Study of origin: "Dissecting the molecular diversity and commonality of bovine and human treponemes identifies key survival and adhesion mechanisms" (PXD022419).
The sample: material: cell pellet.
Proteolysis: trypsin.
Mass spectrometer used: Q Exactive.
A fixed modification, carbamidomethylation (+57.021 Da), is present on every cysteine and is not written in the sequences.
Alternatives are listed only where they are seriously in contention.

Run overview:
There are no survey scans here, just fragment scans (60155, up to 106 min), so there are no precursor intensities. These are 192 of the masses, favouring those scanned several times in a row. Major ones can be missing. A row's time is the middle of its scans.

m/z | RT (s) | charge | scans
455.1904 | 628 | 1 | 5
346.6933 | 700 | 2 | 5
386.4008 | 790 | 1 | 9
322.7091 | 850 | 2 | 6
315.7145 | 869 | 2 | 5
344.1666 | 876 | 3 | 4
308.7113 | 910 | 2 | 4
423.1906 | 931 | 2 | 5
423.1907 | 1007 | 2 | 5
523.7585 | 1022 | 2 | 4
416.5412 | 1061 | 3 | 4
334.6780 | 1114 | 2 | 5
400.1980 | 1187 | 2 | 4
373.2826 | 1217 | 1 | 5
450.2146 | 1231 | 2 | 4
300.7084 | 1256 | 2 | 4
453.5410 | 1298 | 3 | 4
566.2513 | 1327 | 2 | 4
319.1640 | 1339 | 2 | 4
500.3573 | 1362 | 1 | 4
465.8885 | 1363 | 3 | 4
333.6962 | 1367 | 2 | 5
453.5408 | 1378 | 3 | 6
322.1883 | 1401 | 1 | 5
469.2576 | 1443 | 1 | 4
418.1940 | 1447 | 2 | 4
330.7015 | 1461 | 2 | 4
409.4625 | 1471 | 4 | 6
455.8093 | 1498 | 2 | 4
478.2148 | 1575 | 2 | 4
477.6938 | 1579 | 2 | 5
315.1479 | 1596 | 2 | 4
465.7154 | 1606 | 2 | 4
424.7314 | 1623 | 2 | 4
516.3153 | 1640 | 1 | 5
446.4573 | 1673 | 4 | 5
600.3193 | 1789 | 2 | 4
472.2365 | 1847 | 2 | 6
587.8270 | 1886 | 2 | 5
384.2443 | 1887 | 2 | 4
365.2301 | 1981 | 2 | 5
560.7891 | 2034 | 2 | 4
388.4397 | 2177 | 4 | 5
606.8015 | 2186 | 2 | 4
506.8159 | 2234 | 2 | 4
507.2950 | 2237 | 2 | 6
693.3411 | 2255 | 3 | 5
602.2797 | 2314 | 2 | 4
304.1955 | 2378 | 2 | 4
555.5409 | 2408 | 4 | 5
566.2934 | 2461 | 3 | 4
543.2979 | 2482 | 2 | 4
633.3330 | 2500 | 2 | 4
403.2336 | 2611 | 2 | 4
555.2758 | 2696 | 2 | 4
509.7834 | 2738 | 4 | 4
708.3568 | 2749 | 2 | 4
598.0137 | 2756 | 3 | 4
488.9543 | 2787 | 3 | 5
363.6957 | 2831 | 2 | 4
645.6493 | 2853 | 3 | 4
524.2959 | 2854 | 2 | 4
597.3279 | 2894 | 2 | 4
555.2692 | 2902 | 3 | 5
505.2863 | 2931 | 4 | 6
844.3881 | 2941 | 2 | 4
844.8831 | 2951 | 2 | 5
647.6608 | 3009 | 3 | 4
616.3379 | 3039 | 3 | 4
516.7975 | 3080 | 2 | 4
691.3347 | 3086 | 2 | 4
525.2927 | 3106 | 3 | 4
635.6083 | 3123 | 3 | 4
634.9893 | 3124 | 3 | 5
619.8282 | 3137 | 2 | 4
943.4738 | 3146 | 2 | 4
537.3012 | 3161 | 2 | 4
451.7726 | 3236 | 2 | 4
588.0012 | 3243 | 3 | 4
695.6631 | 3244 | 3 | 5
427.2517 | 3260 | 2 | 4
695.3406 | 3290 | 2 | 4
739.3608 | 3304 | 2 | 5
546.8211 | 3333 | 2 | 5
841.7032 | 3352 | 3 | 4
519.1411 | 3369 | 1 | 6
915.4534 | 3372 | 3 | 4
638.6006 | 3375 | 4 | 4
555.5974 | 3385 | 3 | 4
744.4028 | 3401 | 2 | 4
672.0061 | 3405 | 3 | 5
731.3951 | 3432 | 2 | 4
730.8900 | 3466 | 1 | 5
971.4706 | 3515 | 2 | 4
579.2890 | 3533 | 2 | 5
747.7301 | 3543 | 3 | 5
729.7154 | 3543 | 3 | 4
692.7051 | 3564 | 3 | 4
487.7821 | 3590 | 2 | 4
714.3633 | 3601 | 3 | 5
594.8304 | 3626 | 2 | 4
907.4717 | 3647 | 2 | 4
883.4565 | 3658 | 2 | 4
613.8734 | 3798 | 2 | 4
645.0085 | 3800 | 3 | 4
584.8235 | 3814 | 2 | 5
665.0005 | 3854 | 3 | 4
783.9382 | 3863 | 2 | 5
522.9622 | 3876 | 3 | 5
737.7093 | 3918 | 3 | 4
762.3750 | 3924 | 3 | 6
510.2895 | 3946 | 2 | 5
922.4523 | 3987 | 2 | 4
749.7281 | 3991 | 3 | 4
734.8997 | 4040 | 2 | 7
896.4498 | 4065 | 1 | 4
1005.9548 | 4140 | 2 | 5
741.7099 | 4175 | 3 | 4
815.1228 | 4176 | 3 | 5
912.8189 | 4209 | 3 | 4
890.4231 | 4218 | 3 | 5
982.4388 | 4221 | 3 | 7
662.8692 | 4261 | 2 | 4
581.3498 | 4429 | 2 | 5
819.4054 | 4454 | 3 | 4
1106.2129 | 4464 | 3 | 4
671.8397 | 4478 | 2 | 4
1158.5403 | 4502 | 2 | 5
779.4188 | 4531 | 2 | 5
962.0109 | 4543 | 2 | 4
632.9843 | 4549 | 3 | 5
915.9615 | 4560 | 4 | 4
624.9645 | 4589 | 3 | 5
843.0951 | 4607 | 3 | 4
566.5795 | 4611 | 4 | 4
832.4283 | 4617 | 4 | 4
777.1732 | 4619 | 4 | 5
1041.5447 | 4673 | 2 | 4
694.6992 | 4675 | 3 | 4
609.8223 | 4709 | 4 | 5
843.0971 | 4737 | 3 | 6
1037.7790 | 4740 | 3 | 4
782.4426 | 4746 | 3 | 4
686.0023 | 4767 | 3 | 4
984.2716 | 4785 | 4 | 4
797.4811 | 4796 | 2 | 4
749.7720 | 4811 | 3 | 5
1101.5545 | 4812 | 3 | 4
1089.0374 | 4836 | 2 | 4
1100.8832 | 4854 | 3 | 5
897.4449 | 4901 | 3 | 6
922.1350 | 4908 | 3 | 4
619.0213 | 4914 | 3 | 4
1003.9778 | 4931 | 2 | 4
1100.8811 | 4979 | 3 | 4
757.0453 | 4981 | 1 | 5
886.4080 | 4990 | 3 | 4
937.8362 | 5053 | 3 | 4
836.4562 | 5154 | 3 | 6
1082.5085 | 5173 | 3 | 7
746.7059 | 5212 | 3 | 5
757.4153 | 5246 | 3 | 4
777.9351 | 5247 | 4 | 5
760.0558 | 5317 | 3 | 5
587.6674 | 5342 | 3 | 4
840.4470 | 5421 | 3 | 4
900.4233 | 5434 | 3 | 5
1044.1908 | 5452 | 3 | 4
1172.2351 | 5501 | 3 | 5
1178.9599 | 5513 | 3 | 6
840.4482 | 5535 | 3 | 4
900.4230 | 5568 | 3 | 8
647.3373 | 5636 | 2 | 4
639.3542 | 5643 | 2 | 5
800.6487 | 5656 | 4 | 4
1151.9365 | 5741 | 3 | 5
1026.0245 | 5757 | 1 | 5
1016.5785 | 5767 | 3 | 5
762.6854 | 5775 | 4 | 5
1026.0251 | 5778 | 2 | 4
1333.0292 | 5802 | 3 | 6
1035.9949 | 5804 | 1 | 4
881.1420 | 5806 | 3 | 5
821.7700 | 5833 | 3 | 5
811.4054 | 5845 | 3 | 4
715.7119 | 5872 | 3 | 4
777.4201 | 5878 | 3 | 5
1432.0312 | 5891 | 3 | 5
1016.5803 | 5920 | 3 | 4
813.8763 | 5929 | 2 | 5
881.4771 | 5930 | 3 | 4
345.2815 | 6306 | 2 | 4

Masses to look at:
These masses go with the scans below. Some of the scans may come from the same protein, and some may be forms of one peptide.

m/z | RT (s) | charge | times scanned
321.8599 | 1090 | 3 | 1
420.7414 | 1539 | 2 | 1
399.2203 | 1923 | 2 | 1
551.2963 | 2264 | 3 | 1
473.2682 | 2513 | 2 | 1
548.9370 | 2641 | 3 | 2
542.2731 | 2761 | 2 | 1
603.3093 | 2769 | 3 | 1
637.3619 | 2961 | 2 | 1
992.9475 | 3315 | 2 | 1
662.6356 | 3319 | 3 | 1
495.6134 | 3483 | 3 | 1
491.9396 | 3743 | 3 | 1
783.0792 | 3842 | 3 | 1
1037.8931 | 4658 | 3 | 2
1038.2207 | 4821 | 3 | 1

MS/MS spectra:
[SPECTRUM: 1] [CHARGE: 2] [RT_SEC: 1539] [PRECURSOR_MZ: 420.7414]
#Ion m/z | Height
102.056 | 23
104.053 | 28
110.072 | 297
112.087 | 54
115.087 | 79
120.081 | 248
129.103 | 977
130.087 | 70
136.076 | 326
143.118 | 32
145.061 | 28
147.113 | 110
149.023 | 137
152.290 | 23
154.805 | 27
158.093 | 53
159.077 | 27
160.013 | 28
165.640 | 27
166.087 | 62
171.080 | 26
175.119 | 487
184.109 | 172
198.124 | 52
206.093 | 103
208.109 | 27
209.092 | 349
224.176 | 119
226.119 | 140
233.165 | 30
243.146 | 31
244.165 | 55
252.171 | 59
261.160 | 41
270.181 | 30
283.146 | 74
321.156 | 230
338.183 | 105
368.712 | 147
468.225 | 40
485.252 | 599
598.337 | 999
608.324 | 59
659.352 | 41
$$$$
Match: KGGLFYR (prob. 95%)
Protein: Uncharacterized protein (TPE_2281, S5ZWJ1, Treponema pedis)
Fragment ions: [(112.087, "immonium R-NH3"), (120.081, "immonium F"), (136.076, "immonium Y"), (158.093, "y1-NH3"), (175.119, "y1"), (226.119, "b3-NH3"), (233.165, "int. LF-CO"), (243.146, "b3"), (261.160, "int. LF"), (321.156, "y2-NH3"), (338.183, "y2"), (468.225, "y3-NH3"), (485.252, "y3"), (598.337, "y4")]

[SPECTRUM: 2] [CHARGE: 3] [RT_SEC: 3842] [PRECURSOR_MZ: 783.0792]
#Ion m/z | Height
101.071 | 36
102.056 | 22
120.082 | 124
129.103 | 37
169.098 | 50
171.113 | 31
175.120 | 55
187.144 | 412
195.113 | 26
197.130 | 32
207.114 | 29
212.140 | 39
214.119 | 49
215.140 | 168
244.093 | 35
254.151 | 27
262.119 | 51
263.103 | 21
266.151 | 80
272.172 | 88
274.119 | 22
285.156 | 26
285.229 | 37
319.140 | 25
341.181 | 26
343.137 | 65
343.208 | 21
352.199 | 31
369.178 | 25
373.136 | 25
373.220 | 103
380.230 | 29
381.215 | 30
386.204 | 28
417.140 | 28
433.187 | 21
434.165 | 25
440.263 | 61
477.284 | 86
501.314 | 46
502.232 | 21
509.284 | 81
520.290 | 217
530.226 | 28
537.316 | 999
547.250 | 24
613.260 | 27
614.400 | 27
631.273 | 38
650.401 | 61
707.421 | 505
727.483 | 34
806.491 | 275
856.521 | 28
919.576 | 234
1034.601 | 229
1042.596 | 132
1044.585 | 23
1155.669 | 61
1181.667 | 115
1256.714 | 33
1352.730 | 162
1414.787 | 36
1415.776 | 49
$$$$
Match: VNSFNEELGTTLGEELLKPTR (prob. 90%)
Protein: Phosphoribosylformylglycinamidine cyclo-ligase (purM, A0A0B7GSA3, Treponema phagedenis)
Fragment ions: [(102.056, "immonium E"), (120.082, "immonium F"), (175.120, "y1"), (214.119, "b2"), (373.220, "y3"), (501.314, "y4"), (614.400, "y5"), (727.483, "y6"), (856.521, "y7"), (1042.596, "y9"), (1155.669, "y10"), (1256.714, "y11"), (1414.787, "y13")]
Apparently also in the isolation window: TLGNFDLVGIPPAPR [z=2] - b2 215.140, y2 272.172, y3 343.208, b4 386.204, y4 440.263, y5 537.316, y6 650.401, y7 707.421, y8 806.491, y9 919.576, y10 1034.601, y11 1181.667, y13 1352.730

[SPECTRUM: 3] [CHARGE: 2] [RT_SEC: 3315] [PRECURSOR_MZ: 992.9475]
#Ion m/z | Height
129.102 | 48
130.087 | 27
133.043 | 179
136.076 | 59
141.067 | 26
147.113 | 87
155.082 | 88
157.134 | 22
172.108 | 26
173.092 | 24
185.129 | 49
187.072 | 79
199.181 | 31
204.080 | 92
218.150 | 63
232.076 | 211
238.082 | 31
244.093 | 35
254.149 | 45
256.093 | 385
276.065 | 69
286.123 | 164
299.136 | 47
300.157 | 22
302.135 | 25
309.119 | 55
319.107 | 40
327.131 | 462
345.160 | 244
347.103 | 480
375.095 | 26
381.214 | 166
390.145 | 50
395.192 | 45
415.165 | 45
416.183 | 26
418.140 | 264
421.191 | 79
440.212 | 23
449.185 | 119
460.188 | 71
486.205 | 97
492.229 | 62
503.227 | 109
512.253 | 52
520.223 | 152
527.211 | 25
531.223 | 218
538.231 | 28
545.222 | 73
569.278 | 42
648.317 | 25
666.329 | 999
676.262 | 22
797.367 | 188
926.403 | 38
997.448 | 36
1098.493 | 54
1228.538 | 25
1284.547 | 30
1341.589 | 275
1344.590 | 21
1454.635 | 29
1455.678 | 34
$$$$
Match: ADCALIGGETAEMPGMYAK (prob. 99%)
Protein: Phosphoribosylformylglycinamidine cyclo-ligase (purM, A0A0B7GSA3, Treponema phagedenis)
Fragment ions: [(129.102, "y1-H2O"), (130.087, "y1-NH3"), (133.043, "immonium C(cam)"), (136.076, "immonium Y"), (147.113, "y1"), (155.082, "int. PG"), (157.134, "int. AL-CO"), (173.092, "int. TA"), (185.129, "int. AL"), (187.072, "b2"), (204.080, "int. CA-CO"), (218.150, "y2"), (232.076, "int. CA"), (244.093, "int. GGE"), (276.065, "int. DC"), (286.123, "int. MPG"), (302.135, "int. ETA"), (319.107, "a3"), (345.160, "int. CAL"), (347.103, "b3"), (381.214, "y3"), (390.145, "a4"), (415.165, "int. EMPG"), (418.140, "b4"), (449.185, "int. PGMY"), (460.188, "int. DCAL"), (503.227, "a5"), (512.253, "y4"), (520.223, "int. PGMYA"), (531.223, "b5"), (569.278, "y5"), (666.329, "y6"), (797.367, "y7"), (926.403, "y8"), (997.448, "y9"), (1098.493, "y10"), (1284.547, "y12"), (1341.589, "y13")]

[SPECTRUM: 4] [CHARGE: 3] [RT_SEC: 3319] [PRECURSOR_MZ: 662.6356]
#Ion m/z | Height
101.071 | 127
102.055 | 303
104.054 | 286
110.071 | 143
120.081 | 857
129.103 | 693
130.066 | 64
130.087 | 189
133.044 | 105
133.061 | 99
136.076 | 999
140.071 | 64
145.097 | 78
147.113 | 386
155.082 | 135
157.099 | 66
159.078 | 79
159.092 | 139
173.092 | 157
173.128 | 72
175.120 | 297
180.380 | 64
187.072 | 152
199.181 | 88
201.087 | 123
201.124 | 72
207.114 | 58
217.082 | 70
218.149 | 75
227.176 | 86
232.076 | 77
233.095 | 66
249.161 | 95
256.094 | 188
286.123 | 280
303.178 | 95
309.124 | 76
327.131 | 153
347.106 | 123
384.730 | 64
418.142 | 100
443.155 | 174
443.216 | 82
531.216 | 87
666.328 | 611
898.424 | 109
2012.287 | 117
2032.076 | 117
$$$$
Match: ADCALIGGETAEMPGMYAK with an M+1 precursor (prob. 90%)
Protein: Phosphoribosylformylglycinamidine cyclo-ligase (purM, A0A0B7GSA3, Treponema phagedenis)
Fragment ions: [(102.055, "immonium E"), (104.054, "immonium M"), (129.103, "y1-H2O"), (130.087, "y1-NH3"), (133.044, "immonium C(cam)"), (136.076, "immonium Y"), (147.113, "y1"), (159.078, "a2"), (187.072, "b2"), (201.124, "y2-NH3"), (218.149, "y2"), (286.123, "int. MPG"), (347.106, "b3"), (418.142, "b4"), (531.216, "b5"), (666.328, "y6")]

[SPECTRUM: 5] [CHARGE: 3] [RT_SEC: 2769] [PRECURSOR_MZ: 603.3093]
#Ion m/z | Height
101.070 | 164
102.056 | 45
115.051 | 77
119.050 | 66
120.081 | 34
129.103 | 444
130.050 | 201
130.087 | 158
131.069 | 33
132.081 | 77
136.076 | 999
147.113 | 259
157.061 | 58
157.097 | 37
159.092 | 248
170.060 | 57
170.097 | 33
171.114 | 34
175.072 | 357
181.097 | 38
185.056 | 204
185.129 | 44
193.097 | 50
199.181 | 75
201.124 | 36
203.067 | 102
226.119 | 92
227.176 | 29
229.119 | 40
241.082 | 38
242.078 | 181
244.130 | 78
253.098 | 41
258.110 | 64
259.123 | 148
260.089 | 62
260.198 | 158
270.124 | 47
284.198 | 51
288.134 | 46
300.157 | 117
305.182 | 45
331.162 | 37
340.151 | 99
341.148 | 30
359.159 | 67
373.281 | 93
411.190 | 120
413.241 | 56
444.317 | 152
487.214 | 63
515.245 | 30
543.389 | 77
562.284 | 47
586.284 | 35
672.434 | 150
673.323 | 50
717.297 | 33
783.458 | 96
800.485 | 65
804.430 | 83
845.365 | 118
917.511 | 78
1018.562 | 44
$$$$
Match: DSGVDKDAGYQEVALIK (prob. 99%)
Protein: Phosphoribosylformylglycinamidine cyclo-ligase (purM, A0A0B7GSA3, Treponema phagedenis)
Fragment ions: [(101.070, "immonium Q"), (102.056, "immonium E"), (129.103, "y1-H2O"), (130.087, "y1-NH3"), (136.076, "immonium Y"), (147.113, "y1"), (157.097, "int. GV"), (171.114, "int. VA"), (175.072, "a2"), (185.056, "b2-H2O"), (185.129, "int. AL"), (199.181, "int. LI-CO"), (201.124, "int. EV-CO"), (203.067, "b2"), (227.176, "int. LI"), (229.119, "int. EV"), (242.078, "b3-H2O"), (244.130, "int. DK"), (258.110, "int. QE"), (260.089, "b3"), (260.198, "y2"), (284.198, "int. VAL"), (300.157, "int. EVA"), (331.162, "a4"), (341.148, "b4-H2O"), (359.159, "b4"), (373.281, "y3"), (413.241, "int. EVAL"), (444.317, "y4"), (543.389, "y5"), (672.434, "y6"), (717.297, "b7"), (783.458, "y7-NH3"), (800.485, "y7"), (845.365, "b9")]

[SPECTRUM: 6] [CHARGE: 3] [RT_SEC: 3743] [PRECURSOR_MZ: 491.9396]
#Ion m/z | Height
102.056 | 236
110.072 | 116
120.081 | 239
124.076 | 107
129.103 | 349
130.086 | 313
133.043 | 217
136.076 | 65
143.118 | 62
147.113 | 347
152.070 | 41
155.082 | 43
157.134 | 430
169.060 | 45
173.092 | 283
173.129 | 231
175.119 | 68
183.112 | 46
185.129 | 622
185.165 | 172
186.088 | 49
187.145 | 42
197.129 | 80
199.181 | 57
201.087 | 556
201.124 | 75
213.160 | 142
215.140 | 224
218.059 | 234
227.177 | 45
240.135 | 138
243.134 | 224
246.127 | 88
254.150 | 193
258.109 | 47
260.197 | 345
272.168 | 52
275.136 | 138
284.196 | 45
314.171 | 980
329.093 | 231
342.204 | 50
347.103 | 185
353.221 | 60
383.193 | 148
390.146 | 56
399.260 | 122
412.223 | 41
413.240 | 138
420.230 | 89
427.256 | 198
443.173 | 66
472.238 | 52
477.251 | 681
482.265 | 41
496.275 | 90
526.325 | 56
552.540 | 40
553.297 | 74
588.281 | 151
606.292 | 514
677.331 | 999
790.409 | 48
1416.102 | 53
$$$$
Match: LAEIVASIAEGCLK (prob. 99%)
Protein: Phosphoribosylformylglycinamidine cyclo-ligase (purM, A0A0B7GSA3, Treponema phagedenis)
Fragment ions: [(102.056, "immonium E"), (129.103, "y1-H2O"), (130.086, "y1-NH3"), (133.043, "immonium C(cam)"), (147.113, "y1"), (157.134, "a2"), (173.092, "int. AE-CO"), (173.129, "int. SI-CO"), (183.112, "int. SI-H2O"), (185.129, "b2"), (185.165, "int. IV-CO"), (201.087, "int. AE"), (201.124, "int. SI"), (213.160, "int. IV"), (215.140, "int. EI-CO"), (218.059, "int. GC"), (243.134, "int. EI"), (258.109, "int. AEG"), (260.197, "y2"), (284.196, "int. IVA"), (314.171, "b3"), (329.093, "int. EGC-H2O"), (342.204, "int. EIV"), (347.103, "int. EGC"), (399.260, "a4"), (413.240, "int. AEIV"), (420.230, "y3"), (427.256, "b4"), (477.251, "y4"), (526.325, "b5"), (588.281, "y5-H2O"), (606.292, "y5"), (677.331, "y6"), (790.409, "y7")]

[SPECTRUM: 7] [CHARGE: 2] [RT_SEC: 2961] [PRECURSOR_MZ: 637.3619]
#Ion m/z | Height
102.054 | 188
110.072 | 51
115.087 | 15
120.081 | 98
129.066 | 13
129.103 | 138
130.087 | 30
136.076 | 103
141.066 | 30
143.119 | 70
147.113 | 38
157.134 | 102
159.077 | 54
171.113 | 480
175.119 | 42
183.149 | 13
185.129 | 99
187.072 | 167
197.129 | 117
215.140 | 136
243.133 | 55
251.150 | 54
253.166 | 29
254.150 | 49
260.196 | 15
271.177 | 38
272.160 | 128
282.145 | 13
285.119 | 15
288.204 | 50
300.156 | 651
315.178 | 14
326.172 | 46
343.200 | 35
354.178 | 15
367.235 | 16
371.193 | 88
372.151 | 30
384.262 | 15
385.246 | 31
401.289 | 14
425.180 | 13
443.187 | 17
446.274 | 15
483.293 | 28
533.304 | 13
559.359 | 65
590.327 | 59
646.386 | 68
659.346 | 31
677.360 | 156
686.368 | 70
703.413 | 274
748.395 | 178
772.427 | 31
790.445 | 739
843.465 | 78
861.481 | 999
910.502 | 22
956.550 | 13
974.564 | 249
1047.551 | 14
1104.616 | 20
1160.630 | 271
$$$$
Match: IGEIASGSGTIRL (prob. 99%)
Protein: Phosphoribosylformylglycinamidine cyclo-ligase (purM, A0A0B7GSA3, Treponema phagedenis)
Fragment ions: [(141.066, "int. AS-H2O"), (143.119, "a2"), (157.134, "int. IA-CO"), (159.077, "int. AS"), (171.113, "b2"), (185.129, "int. IA"), (187.072, "int. GE"), (197.129, "int. TI-H2O"), (215.140, "int. TI"), (243.133, "int. EI"), (271.177, "y2-NH3"), (272.160, "a3"), (282.145, "b3-H2O"), (288.204, "y2"), (300.156, "b3"), (371.193, "int. GEIA"), (384.262, "y3-NH3"), (401.289, "y3"), (559.359, "y5"), (646.386, "y6"), (703.413, "y7"), (772.427, "y8-H2O"), (790.445, "y8"), (843.465, "y9-H2O"), (861.481, "y9"), (956.550, "y10-H2O"), (974.564, "y10"), (1160.630, "y12")]

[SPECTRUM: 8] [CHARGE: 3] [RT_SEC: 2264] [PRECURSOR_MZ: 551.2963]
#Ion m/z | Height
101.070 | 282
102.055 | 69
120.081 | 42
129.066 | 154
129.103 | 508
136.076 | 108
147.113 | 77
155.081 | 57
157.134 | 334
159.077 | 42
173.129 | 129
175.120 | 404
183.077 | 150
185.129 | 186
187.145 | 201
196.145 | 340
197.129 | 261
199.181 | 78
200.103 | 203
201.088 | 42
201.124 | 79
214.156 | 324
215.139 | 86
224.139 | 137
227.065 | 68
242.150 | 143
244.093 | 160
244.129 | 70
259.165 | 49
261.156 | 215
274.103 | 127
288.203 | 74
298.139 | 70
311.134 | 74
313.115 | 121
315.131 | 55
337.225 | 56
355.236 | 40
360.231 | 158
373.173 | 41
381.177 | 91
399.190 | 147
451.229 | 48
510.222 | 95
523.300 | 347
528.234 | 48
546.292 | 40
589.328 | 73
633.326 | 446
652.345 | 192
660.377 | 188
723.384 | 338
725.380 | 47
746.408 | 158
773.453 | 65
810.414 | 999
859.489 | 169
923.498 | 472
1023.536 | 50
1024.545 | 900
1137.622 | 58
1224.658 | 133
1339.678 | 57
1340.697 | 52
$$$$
Match: IAQDSITLSAEYGKR (prob. 99%)
Protein: FMN-binding protein (FUT82_07585, A0A0B7GYC1, Treponema phagedenis)
Fragment ions: [(101.070, "immonium Q"), (102.055, "immonium E"), (136.076, "immonium Y"), (157.134, "a2"), (159.077, "int. SA"), (173.129, "int. SI-CO"), (175.120, "y1"), (183.077, "int. AE-H2O"), (185.129, "b2"), (187.145, "int. IT-CO"), (197.129, "int. IT-H2O"), (200.103, "int. AQ"), (201.088, "int. AE"), (201.124, "int. SI"), (215.139, "int. IT"), (244.093, "int. QD"), (315.131, "int. AQD"), (523.300, "y4"), (652.345, "y5"), (723.384, "y6"), (725.380, "y13-H2O++"), (810.414, "y7"), (923.498, "y8"), (1024.545, "y9"), (1137.622, "y10"), (1224.658, "y11"), (1339.678, "y12")]

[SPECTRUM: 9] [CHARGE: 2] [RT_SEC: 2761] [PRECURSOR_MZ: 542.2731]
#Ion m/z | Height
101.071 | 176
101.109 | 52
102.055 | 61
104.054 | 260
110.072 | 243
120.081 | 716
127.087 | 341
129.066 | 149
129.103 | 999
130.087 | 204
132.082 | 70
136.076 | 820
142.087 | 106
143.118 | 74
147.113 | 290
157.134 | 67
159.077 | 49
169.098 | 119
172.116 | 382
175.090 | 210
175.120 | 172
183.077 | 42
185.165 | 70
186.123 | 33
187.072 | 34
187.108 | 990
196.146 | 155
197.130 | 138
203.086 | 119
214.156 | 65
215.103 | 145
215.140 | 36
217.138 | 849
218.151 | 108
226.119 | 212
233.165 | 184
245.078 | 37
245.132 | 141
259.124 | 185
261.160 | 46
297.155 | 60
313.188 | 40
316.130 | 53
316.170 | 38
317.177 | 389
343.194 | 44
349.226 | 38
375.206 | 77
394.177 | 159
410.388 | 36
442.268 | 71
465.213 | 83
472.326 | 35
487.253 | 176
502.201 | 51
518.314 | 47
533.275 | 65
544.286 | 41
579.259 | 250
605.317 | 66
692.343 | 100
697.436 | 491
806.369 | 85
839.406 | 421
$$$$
Match: MIFLNACSK (prob. 99%)
Protein: DUF1926 domain-containing protein (FUT82_15495, A0A0B7GZ55, Treponema phagedenis)
Fragment ions: [(101.109, "immonium K"), (104.054, "immonium M"), (120.081, "immonium F"), (129.103, "y1-H2O"), (130.087, "y1-NH3"), (147.113, "y1"), (217.138, "a2"), (245.132, "b2"), (375.206, "int. FLN"), (394.177, "y3"), (465.213, "y4"), (533.275, "precursor-H2O++"), (579.259, "y5"), (692.343, "y6"), (839.406, "y7")]

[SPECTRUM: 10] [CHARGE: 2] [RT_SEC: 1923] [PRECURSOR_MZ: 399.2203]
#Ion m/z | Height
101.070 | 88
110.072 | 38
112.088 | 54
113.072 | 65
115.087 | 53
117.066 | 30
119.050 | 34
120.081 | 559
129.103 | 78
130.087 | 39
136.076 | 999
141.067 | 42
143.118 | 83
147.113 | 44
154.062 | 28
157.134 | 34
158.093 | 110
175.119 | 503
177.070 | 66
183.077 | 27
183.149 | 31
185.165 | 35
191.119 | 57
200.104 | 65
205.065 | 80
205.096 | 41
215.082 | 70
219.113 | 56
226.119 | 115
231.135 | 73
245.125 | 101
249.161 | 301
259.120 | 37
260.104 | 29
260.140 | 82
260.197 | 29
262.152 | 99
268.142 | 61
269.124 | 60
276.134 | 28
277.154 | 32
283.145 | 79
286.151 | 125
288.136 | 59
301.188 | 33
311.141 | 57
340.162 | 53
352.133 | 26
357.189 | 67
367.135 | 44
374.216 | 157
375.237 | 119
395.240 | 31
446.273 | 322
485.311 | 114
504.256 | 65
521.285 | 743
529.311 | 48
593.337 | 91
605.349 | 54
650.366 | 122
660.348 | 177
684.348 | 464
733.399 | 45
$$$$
Match: FAGSLFR (prob. 80%) / something else (prob. 20%)
Protein: DUF1926 domain-containing protein (FUT82_15495, A0A0B7GZ55, Treponema phagedenis), if the peptide is right
Fragment ions: [(112.088, "immonium R-NH3"), (120.081, "immonium F"), (158.093, "y1-NH3"), (175.119, "y1"), (191.119, "a2"), (219.113, "b2"), (276.134, "b3"), (650.366, "y6")]
Apparently also in the isolation window: M[+15.9949]GFAISR [z=2] - b2 205.065, y2 262.152, b3 352.133, y3 375.237, y4 446.273, y5 593.337

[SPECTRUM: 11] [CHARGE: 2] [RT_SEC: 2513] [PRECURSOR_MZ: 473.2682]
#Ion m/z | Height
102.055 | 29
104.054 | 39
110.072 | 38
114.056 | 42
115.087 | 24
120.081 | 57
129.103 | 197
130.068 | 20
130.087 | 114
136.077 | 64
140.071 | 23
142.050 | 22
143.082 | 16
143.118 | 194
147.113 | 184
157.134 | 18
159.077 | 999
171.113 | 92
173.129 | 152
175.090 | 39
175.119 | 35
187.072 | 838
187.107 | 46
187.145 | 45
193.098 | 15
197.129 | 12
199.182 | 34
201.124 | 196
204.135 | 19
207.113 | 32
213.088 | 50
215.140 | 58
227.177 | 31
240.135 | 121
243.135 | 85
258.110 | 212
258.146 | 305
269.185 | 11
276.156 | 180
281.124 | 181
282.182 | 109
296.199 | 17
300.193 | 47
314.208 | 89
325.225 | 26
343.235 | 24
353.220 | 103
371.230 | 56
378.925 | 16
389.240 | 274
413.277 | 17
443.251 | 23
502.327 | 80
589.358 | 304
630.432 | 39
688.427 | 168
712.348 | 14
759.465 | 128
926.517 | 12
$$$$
Match: DAAVSILEK (prob. 99%)
Protein: FMN-binding protein (FUT82_07585, A0A0B7GYC1, Treponema phagedenis)
Fragment ions: [(102.055, "immonium E"), (115.087, "int. AA-CO"), (129.103, "y1-H2O"), (130.087, "y1-NH3"), (143.082, "int. AA"), (143.118, "int. AV-CO"), (147.113, "y1"), (159.077, "a2"), (171.113, "int. AV"), (173.129, "int. SI-CO"), (187.072, "b2"), (187.107, "int. VS"), (199.182, "int. IL-CO"), (201.124, "int. SI"), (215.140, "int. LE-CO"), (227.177, "int. IL"), (243.135, "int. LE"), (258.110, "b3"), (258.146, "y2-H2O"), (276.156, "y2"), (282.182, "int. VSI-H2O"), (296.199, "int. SIL-H2O"), (300.193, "int. VSI"), (314.208, "int. SIL"), (371.230, "y3-H2O"), (389.240, "y3"), (413.277, "int. VSIL"), (443.251, "int. SILE"), (502.327, "y4"), (589.358, "y5"), (688.427, "y6"), (759.465, "y7")]

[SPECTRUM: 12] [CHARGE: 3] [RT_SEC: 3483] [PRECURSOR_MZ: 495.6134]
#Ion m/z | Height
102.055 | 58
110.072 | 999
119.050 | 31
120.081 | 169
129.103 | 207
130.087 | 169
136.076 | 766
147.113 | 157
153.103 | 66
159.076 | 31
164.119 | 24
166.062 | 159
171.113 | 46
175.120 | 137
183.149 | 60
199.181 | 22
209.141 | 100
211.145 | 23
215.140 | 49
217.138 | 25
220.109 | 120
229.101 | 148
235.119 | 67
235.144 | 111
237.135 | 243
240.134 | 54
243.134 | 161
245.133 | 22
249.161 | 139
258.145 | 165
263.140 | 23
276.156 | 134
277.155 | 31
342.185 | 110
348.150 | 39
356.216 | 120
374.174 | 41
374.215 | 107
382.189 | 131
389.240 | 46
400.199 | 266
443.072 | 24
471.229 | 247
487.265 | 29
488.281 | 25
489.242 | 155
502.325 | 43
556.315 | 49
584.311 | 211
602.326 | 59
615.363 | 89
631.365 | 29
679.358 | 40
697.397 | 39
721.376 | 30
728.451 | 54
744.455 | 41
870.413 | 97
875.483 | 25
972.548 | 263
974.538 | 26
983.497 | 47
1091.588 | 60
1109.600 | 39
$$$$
Match: IYVHPMLELIEK (prob. 99%)
Protein: Phosphoribosylformylglycinamidine cyclo-ligase (purM, A0A0B7GSA3, Treponema phagedenis)
Fragment ions: [(102.055, "immonium E"), (110.072, "immonium H"), (129.103, "y1-H2O"), (130.087, "y1-NH3"), (136.076, "immonium Y"), (147.113, "y1"), (209.141, "int. VH-CO"), (215.140, "int. LE-CO"), (217.138, "int. ML-CO"), (229.101, "int. PM"), (235.119, "int. HP"), (235.144, "int. YV-CO"), (237.135, "int. VH"), (243.134, "int. LE"), (245.133, "int. ML"), (249.161, "a2"), (258.145, "y2-H2O"), (263.140, "int. YV"), (276.156, "y2"), (277.155, "b2"), (342.185, "int. PML"), (356.216, "int. LEL"), (374.174, "int. MLE"), (389.240, "y3"), (400.199, "int. YVH"), (471.229, "int. PMLE"), (502.325, "y4"), (584.311, "int. PMLEL"), (631.365, "y5"), (697.397, "int. PMLELI"), (744.455, "y6"), (875.483, "y7"), (972.548, "y8"), (983.497, "b8"), (1091.588, "y9-H2O"), (1109.600, "y9")]

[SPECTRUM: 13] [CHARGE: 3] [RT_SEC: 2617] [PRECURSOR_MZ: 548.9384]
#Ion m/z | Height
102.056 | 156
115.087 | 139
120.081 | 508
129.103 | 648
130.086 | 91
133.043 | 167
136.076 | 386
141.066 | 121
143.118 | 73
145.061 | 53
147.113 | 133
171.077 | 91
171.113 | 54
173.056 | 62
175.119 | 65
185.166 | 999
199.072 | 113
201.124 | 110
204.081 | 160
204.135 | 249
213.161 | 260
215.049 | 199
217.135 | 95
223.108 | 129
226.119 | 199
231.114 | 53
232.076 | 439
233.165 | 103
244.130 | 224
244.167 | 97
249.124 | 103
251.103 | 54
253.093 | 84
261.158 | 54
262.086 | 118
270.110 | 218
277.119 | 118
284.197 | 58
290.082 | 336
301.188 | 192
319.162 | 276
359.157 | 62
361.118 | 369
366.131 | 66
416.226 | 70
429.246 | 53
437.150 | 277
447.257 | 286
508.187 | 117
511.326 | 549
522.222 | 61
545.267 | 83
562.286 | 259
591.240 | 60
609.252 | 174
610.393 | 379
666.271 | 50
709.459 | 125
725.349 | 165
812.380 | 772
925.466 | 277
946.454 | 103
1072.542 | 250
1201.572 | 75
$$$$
Match: IVACEFISYDKDGK (prob. 99%)
Protein: FMN-binding protein (FUT82_07585, A0A0B7GYC1, Treponema phagedenis)
Fragment ions: [(102.056, "immonium E"), (120.081, "immonium F"), (129.103, "y1-H2O"), (130.086, "y1-NH3"), (133.043, "immonium C(cam)"), (136.076, "immonium Y"), (143.118, "int. VA-CO"), (145.061, "int. DG-CO"), (147.113, "y1"), (171.113, "int. VA"), (173.056, "int. DG"), (185.166, "a2"), (201.124, "int. IS"), (204.081, "int. AC-CO"), (204.135, "y2"), (213.161, "b2"), (223.108, "int. SY-CO"), (232.076, "int. AC"), (233.165, "int. FI-CO"), (244.130, "int. DK"), (249.124, "int. EF-CO"), (251.103, "int. SY"), (261.158, "int. FI"), (262.086, "int. CE-CO"), (277.119, "int. EF"), (284.197, "b3"), (290.082, "int. CE"), (319.162, "y3"), (359.157, "int. DKD"), (361.118, "int. ACE"), (366.131, "int. SYD"), (429.246, "y4-H2O"), (437.150, "int. CEF"), (447.257, "y4"), (508.187, "int. ACEF"), (522.222, "int. YDKD"), (562.286, "y5"), (725.349, "y6"), (812.380, "y7"), (925.466, "y8"), (1072.542, "y9"), (1201.572, "y10")]

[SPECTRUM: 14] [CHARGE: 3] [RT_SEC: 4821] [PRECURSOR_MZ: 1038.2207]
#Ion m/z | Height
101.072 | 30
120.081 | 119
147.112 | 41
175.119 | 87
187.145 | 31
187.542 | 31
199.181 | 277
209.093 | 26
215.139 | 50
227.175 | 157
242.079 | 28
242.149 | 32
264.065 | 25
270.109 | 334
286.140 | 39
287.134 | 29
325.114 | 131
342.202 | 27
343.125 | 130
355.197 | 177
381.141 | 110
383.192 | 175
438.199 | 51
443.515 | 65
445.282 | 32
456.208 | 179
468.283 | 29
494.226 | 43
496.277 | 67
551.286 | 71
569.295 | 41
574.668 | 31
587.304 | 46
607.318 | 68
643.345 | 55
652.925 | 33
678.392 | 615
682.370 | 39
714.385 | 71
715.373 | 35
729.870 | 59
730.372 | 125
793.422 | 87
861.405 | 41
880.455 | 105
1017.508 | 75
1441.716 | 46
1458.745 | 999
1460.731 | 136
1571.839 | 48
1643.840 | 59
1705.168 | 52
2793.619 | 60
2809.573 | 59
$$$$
Match: IIDGSTIQPGDILFALPSSGLHSN[+0.9840]GFSLVR (prob. 90%)
Protein: Phosphoribosylformylglycinamidine cyclo-ligase (purM, A0A0B7GSA3, Treponema phagedenis)
Fragment ions: [(101.072, "immonium Q"), (120.081, "immonium F"), (175.119, "y1"), (187.145, "int. TI-CO"), (199.181, "a2"), (215.139, "int. TI"), (227.175, "b2"), (242.149, "int. IQ"), (270.109, "int. PGD"), (286.140, "int. IDG"), (342.202, "b3"), (383.192, "int. PGDI"), (445.282, "int. ILFA"), (496.277, "int. PGDIL"), (569.295, "b6-H2O"), (587.304, "b6"), (643.345, "int. PGDILF"), (678.392, "y6"), (729.870, "y14++"), (793.422, "y7"), (880.455, "y8"), (1017.508, "y9"), (1441.716, "y14-NH3"), (1458.745, "y14")]

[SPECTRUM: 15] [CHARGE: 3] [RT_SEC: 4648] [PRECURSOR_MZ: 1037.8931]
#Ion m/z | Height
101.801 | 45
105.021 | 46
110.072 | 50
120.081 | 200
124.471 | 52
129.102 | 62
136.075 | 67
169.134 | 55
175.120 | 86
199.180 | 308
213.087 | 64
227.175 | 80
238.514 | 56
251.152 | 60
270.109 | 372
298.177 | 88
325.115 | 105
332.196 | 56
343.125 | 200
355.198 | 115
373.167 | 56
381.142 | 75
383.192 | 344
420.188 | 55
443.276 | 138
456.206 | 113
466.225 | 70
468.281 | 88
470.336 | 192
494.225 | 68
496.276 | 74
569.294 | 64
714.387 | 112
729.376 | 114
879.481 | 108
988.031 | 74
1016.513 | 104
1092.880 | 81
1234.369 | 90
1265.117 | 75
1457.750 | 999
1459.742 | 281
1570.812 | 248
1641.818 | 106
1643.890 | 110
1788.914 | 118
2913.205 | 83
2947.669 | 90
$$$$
Relative to scan 14, this peptide measures about 0.98 Da lighter. Shared peaks include scan 14's b2 and y1. Moved by the same mass, divided by the ion's charge: that scan's y8 to 879.481, y9 to 1016.513, y14 to 1457.750, y14++ to 729.376.
Match: IIDGSTIQPGDILFALPSSGLHSNGFSLVR (prob. 60%) / something else (prob. 40%)
Protein: Phosphoribosylformylglycinamidine cyclo-ligase (purM, A0A0B7GSA3, Treponema phagedenis), if the peptide is right
Fragment ions: [(110.072, "immonium H"), (120.081, "immonium F"), (175.120, "y1"), (199.180, "a2"), (227.175, "b2"), (270.109, "int. PGD"), (298.177, "int. LPS"), (332.196, "int. LFA"), (383.192, "int. PGDI"), (496.276, "int. PGDIL"), (569.294, "b6-H2O"), (729.376, "y14++"), (879.481, "y8"), (1016.513, "y9"), (1457.750, "y14"), (1570.812, "y15"), (1788.914, "y17")]

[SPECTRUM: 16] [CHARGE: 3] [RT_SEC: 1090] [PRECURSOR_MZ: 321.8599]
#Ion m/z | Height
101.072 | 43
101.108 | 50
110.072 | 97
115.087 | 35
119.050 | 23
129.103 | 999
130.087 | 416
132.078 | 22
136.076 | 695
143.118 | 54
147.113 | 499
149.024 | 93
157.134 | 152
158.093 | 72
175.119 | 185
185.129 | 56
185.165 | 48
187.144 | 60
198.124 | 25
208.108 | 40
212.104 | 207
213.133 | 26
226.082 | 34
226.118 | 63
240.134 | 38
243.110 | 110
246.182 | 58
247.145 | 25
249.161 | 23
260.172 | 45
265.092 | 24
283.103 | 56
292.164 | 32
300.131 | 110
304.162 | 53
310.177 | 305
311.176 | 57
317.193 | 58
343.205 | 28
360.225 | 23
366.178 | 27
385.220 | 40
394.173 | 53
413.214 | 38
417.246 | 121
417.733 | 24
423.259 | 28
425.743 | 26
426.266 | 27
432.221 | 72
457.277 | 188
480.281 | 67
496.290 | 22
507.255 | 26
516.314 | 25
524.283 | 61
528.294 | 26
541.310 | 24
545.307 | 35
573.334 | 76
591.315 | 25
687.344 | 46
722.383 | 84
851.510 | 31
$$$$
Match: IKNQGLYK (prob. 99%)
Protein: FMN-binding protein (FUT82_07585, A0A0B7GYC1, Treponema phagedenis)
Fragment ions: [(101.072, "immonium Q"), (101.108, "immonium K"), (129.103, "y1-H2O"), (130.087, "y1-NH3"), (136.076, "immonium Y"), (147.113, "y1"), (292.164, "y2-H2O"), (300.131, "int. NQG"), (310.177, "y2"), (413.214, "int. NQGL"), (423.259, "y3"), (425.743, "y7++"), (480.281, "y4"), (524.283, "b5-NH3"), (541.310, "b5"), (591.315, "y5-NH3"), (722.383, "y6")]

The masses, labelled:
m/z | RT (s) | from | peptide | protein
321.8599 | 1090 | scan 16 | IKNQGLYK | FMN-binding protein (A0A0B7GYC1)
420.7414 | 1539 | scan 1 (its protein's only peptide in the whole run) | KGGLFYR | Uncharacterized protein (S5ZWJ1) (rests on one peptide)
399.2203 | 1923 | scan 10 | FAGSLFR (uncertain) | DUF1926 domain-containing protein (A0A0B7GZ55), if the peptide is right
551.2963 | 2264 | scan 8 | IAQDSITLSAEYGKR | FMN-binding protein (A0A0B7GYC1)
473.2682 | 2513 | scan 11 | DAAVSILEK | FMN-binding protein (A0A0B7GYC1)
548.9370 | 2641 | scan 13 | IVACEFISYDKDGK | FMN-binding protein (A0A0B7GYC1)
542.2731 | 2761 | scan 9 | MIFLNACSK | DUF1926 domain-containing protein (A0A0B7GZ55)
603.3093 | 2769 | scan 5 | DSGVDKDAGYQEVALIK | purM
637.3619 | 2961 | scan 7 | IGEIASGSGTIRL | purM
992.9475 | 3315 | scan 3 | ADCALIGGETAEMPGMYAK | purM
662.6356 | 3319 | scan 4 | ADCALIGGETAEMPGMYAK with an M+1 precursor | purM
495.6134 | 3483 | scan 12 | IYVHPMLELIEK | purM
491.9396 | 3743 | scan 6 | LAEIVASIAEGCLK | purM
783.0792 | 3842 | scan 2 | VNSFNEELGTTLGEELLKPTR | purM
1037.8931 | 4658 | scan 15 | IIDGSTIQPGDILFALPSSGLHSNGFSLVR (uncertain) | purM, if the peptide is right
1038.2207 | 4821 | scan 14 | IIDGSTIQPGDILFALPSSGLHSN[+0.9840]GFSLVR | purM

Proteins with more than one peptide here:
- Scans 2, 3, 4, 5, 6, 7, 12 and 14: 7 peptides of Phosphoribosylformylglycinamidine cyclo-ligase (purM, A0A0B7GSA3, Treponema phagedenis). These scans cover residues 7-23, 116-148, 166-195, 206-238 and 329-341 of its 341 residues. Scan 15 may belong here too.
- Scans 8, 11, 13 and 16: 4 peptides of FMN-binding protein (FUT82_07585, A0A0B7GYC1, Treponema phagedenis). These scans cover residues 66-79, 92-114 and 139-147 of its 153 residues.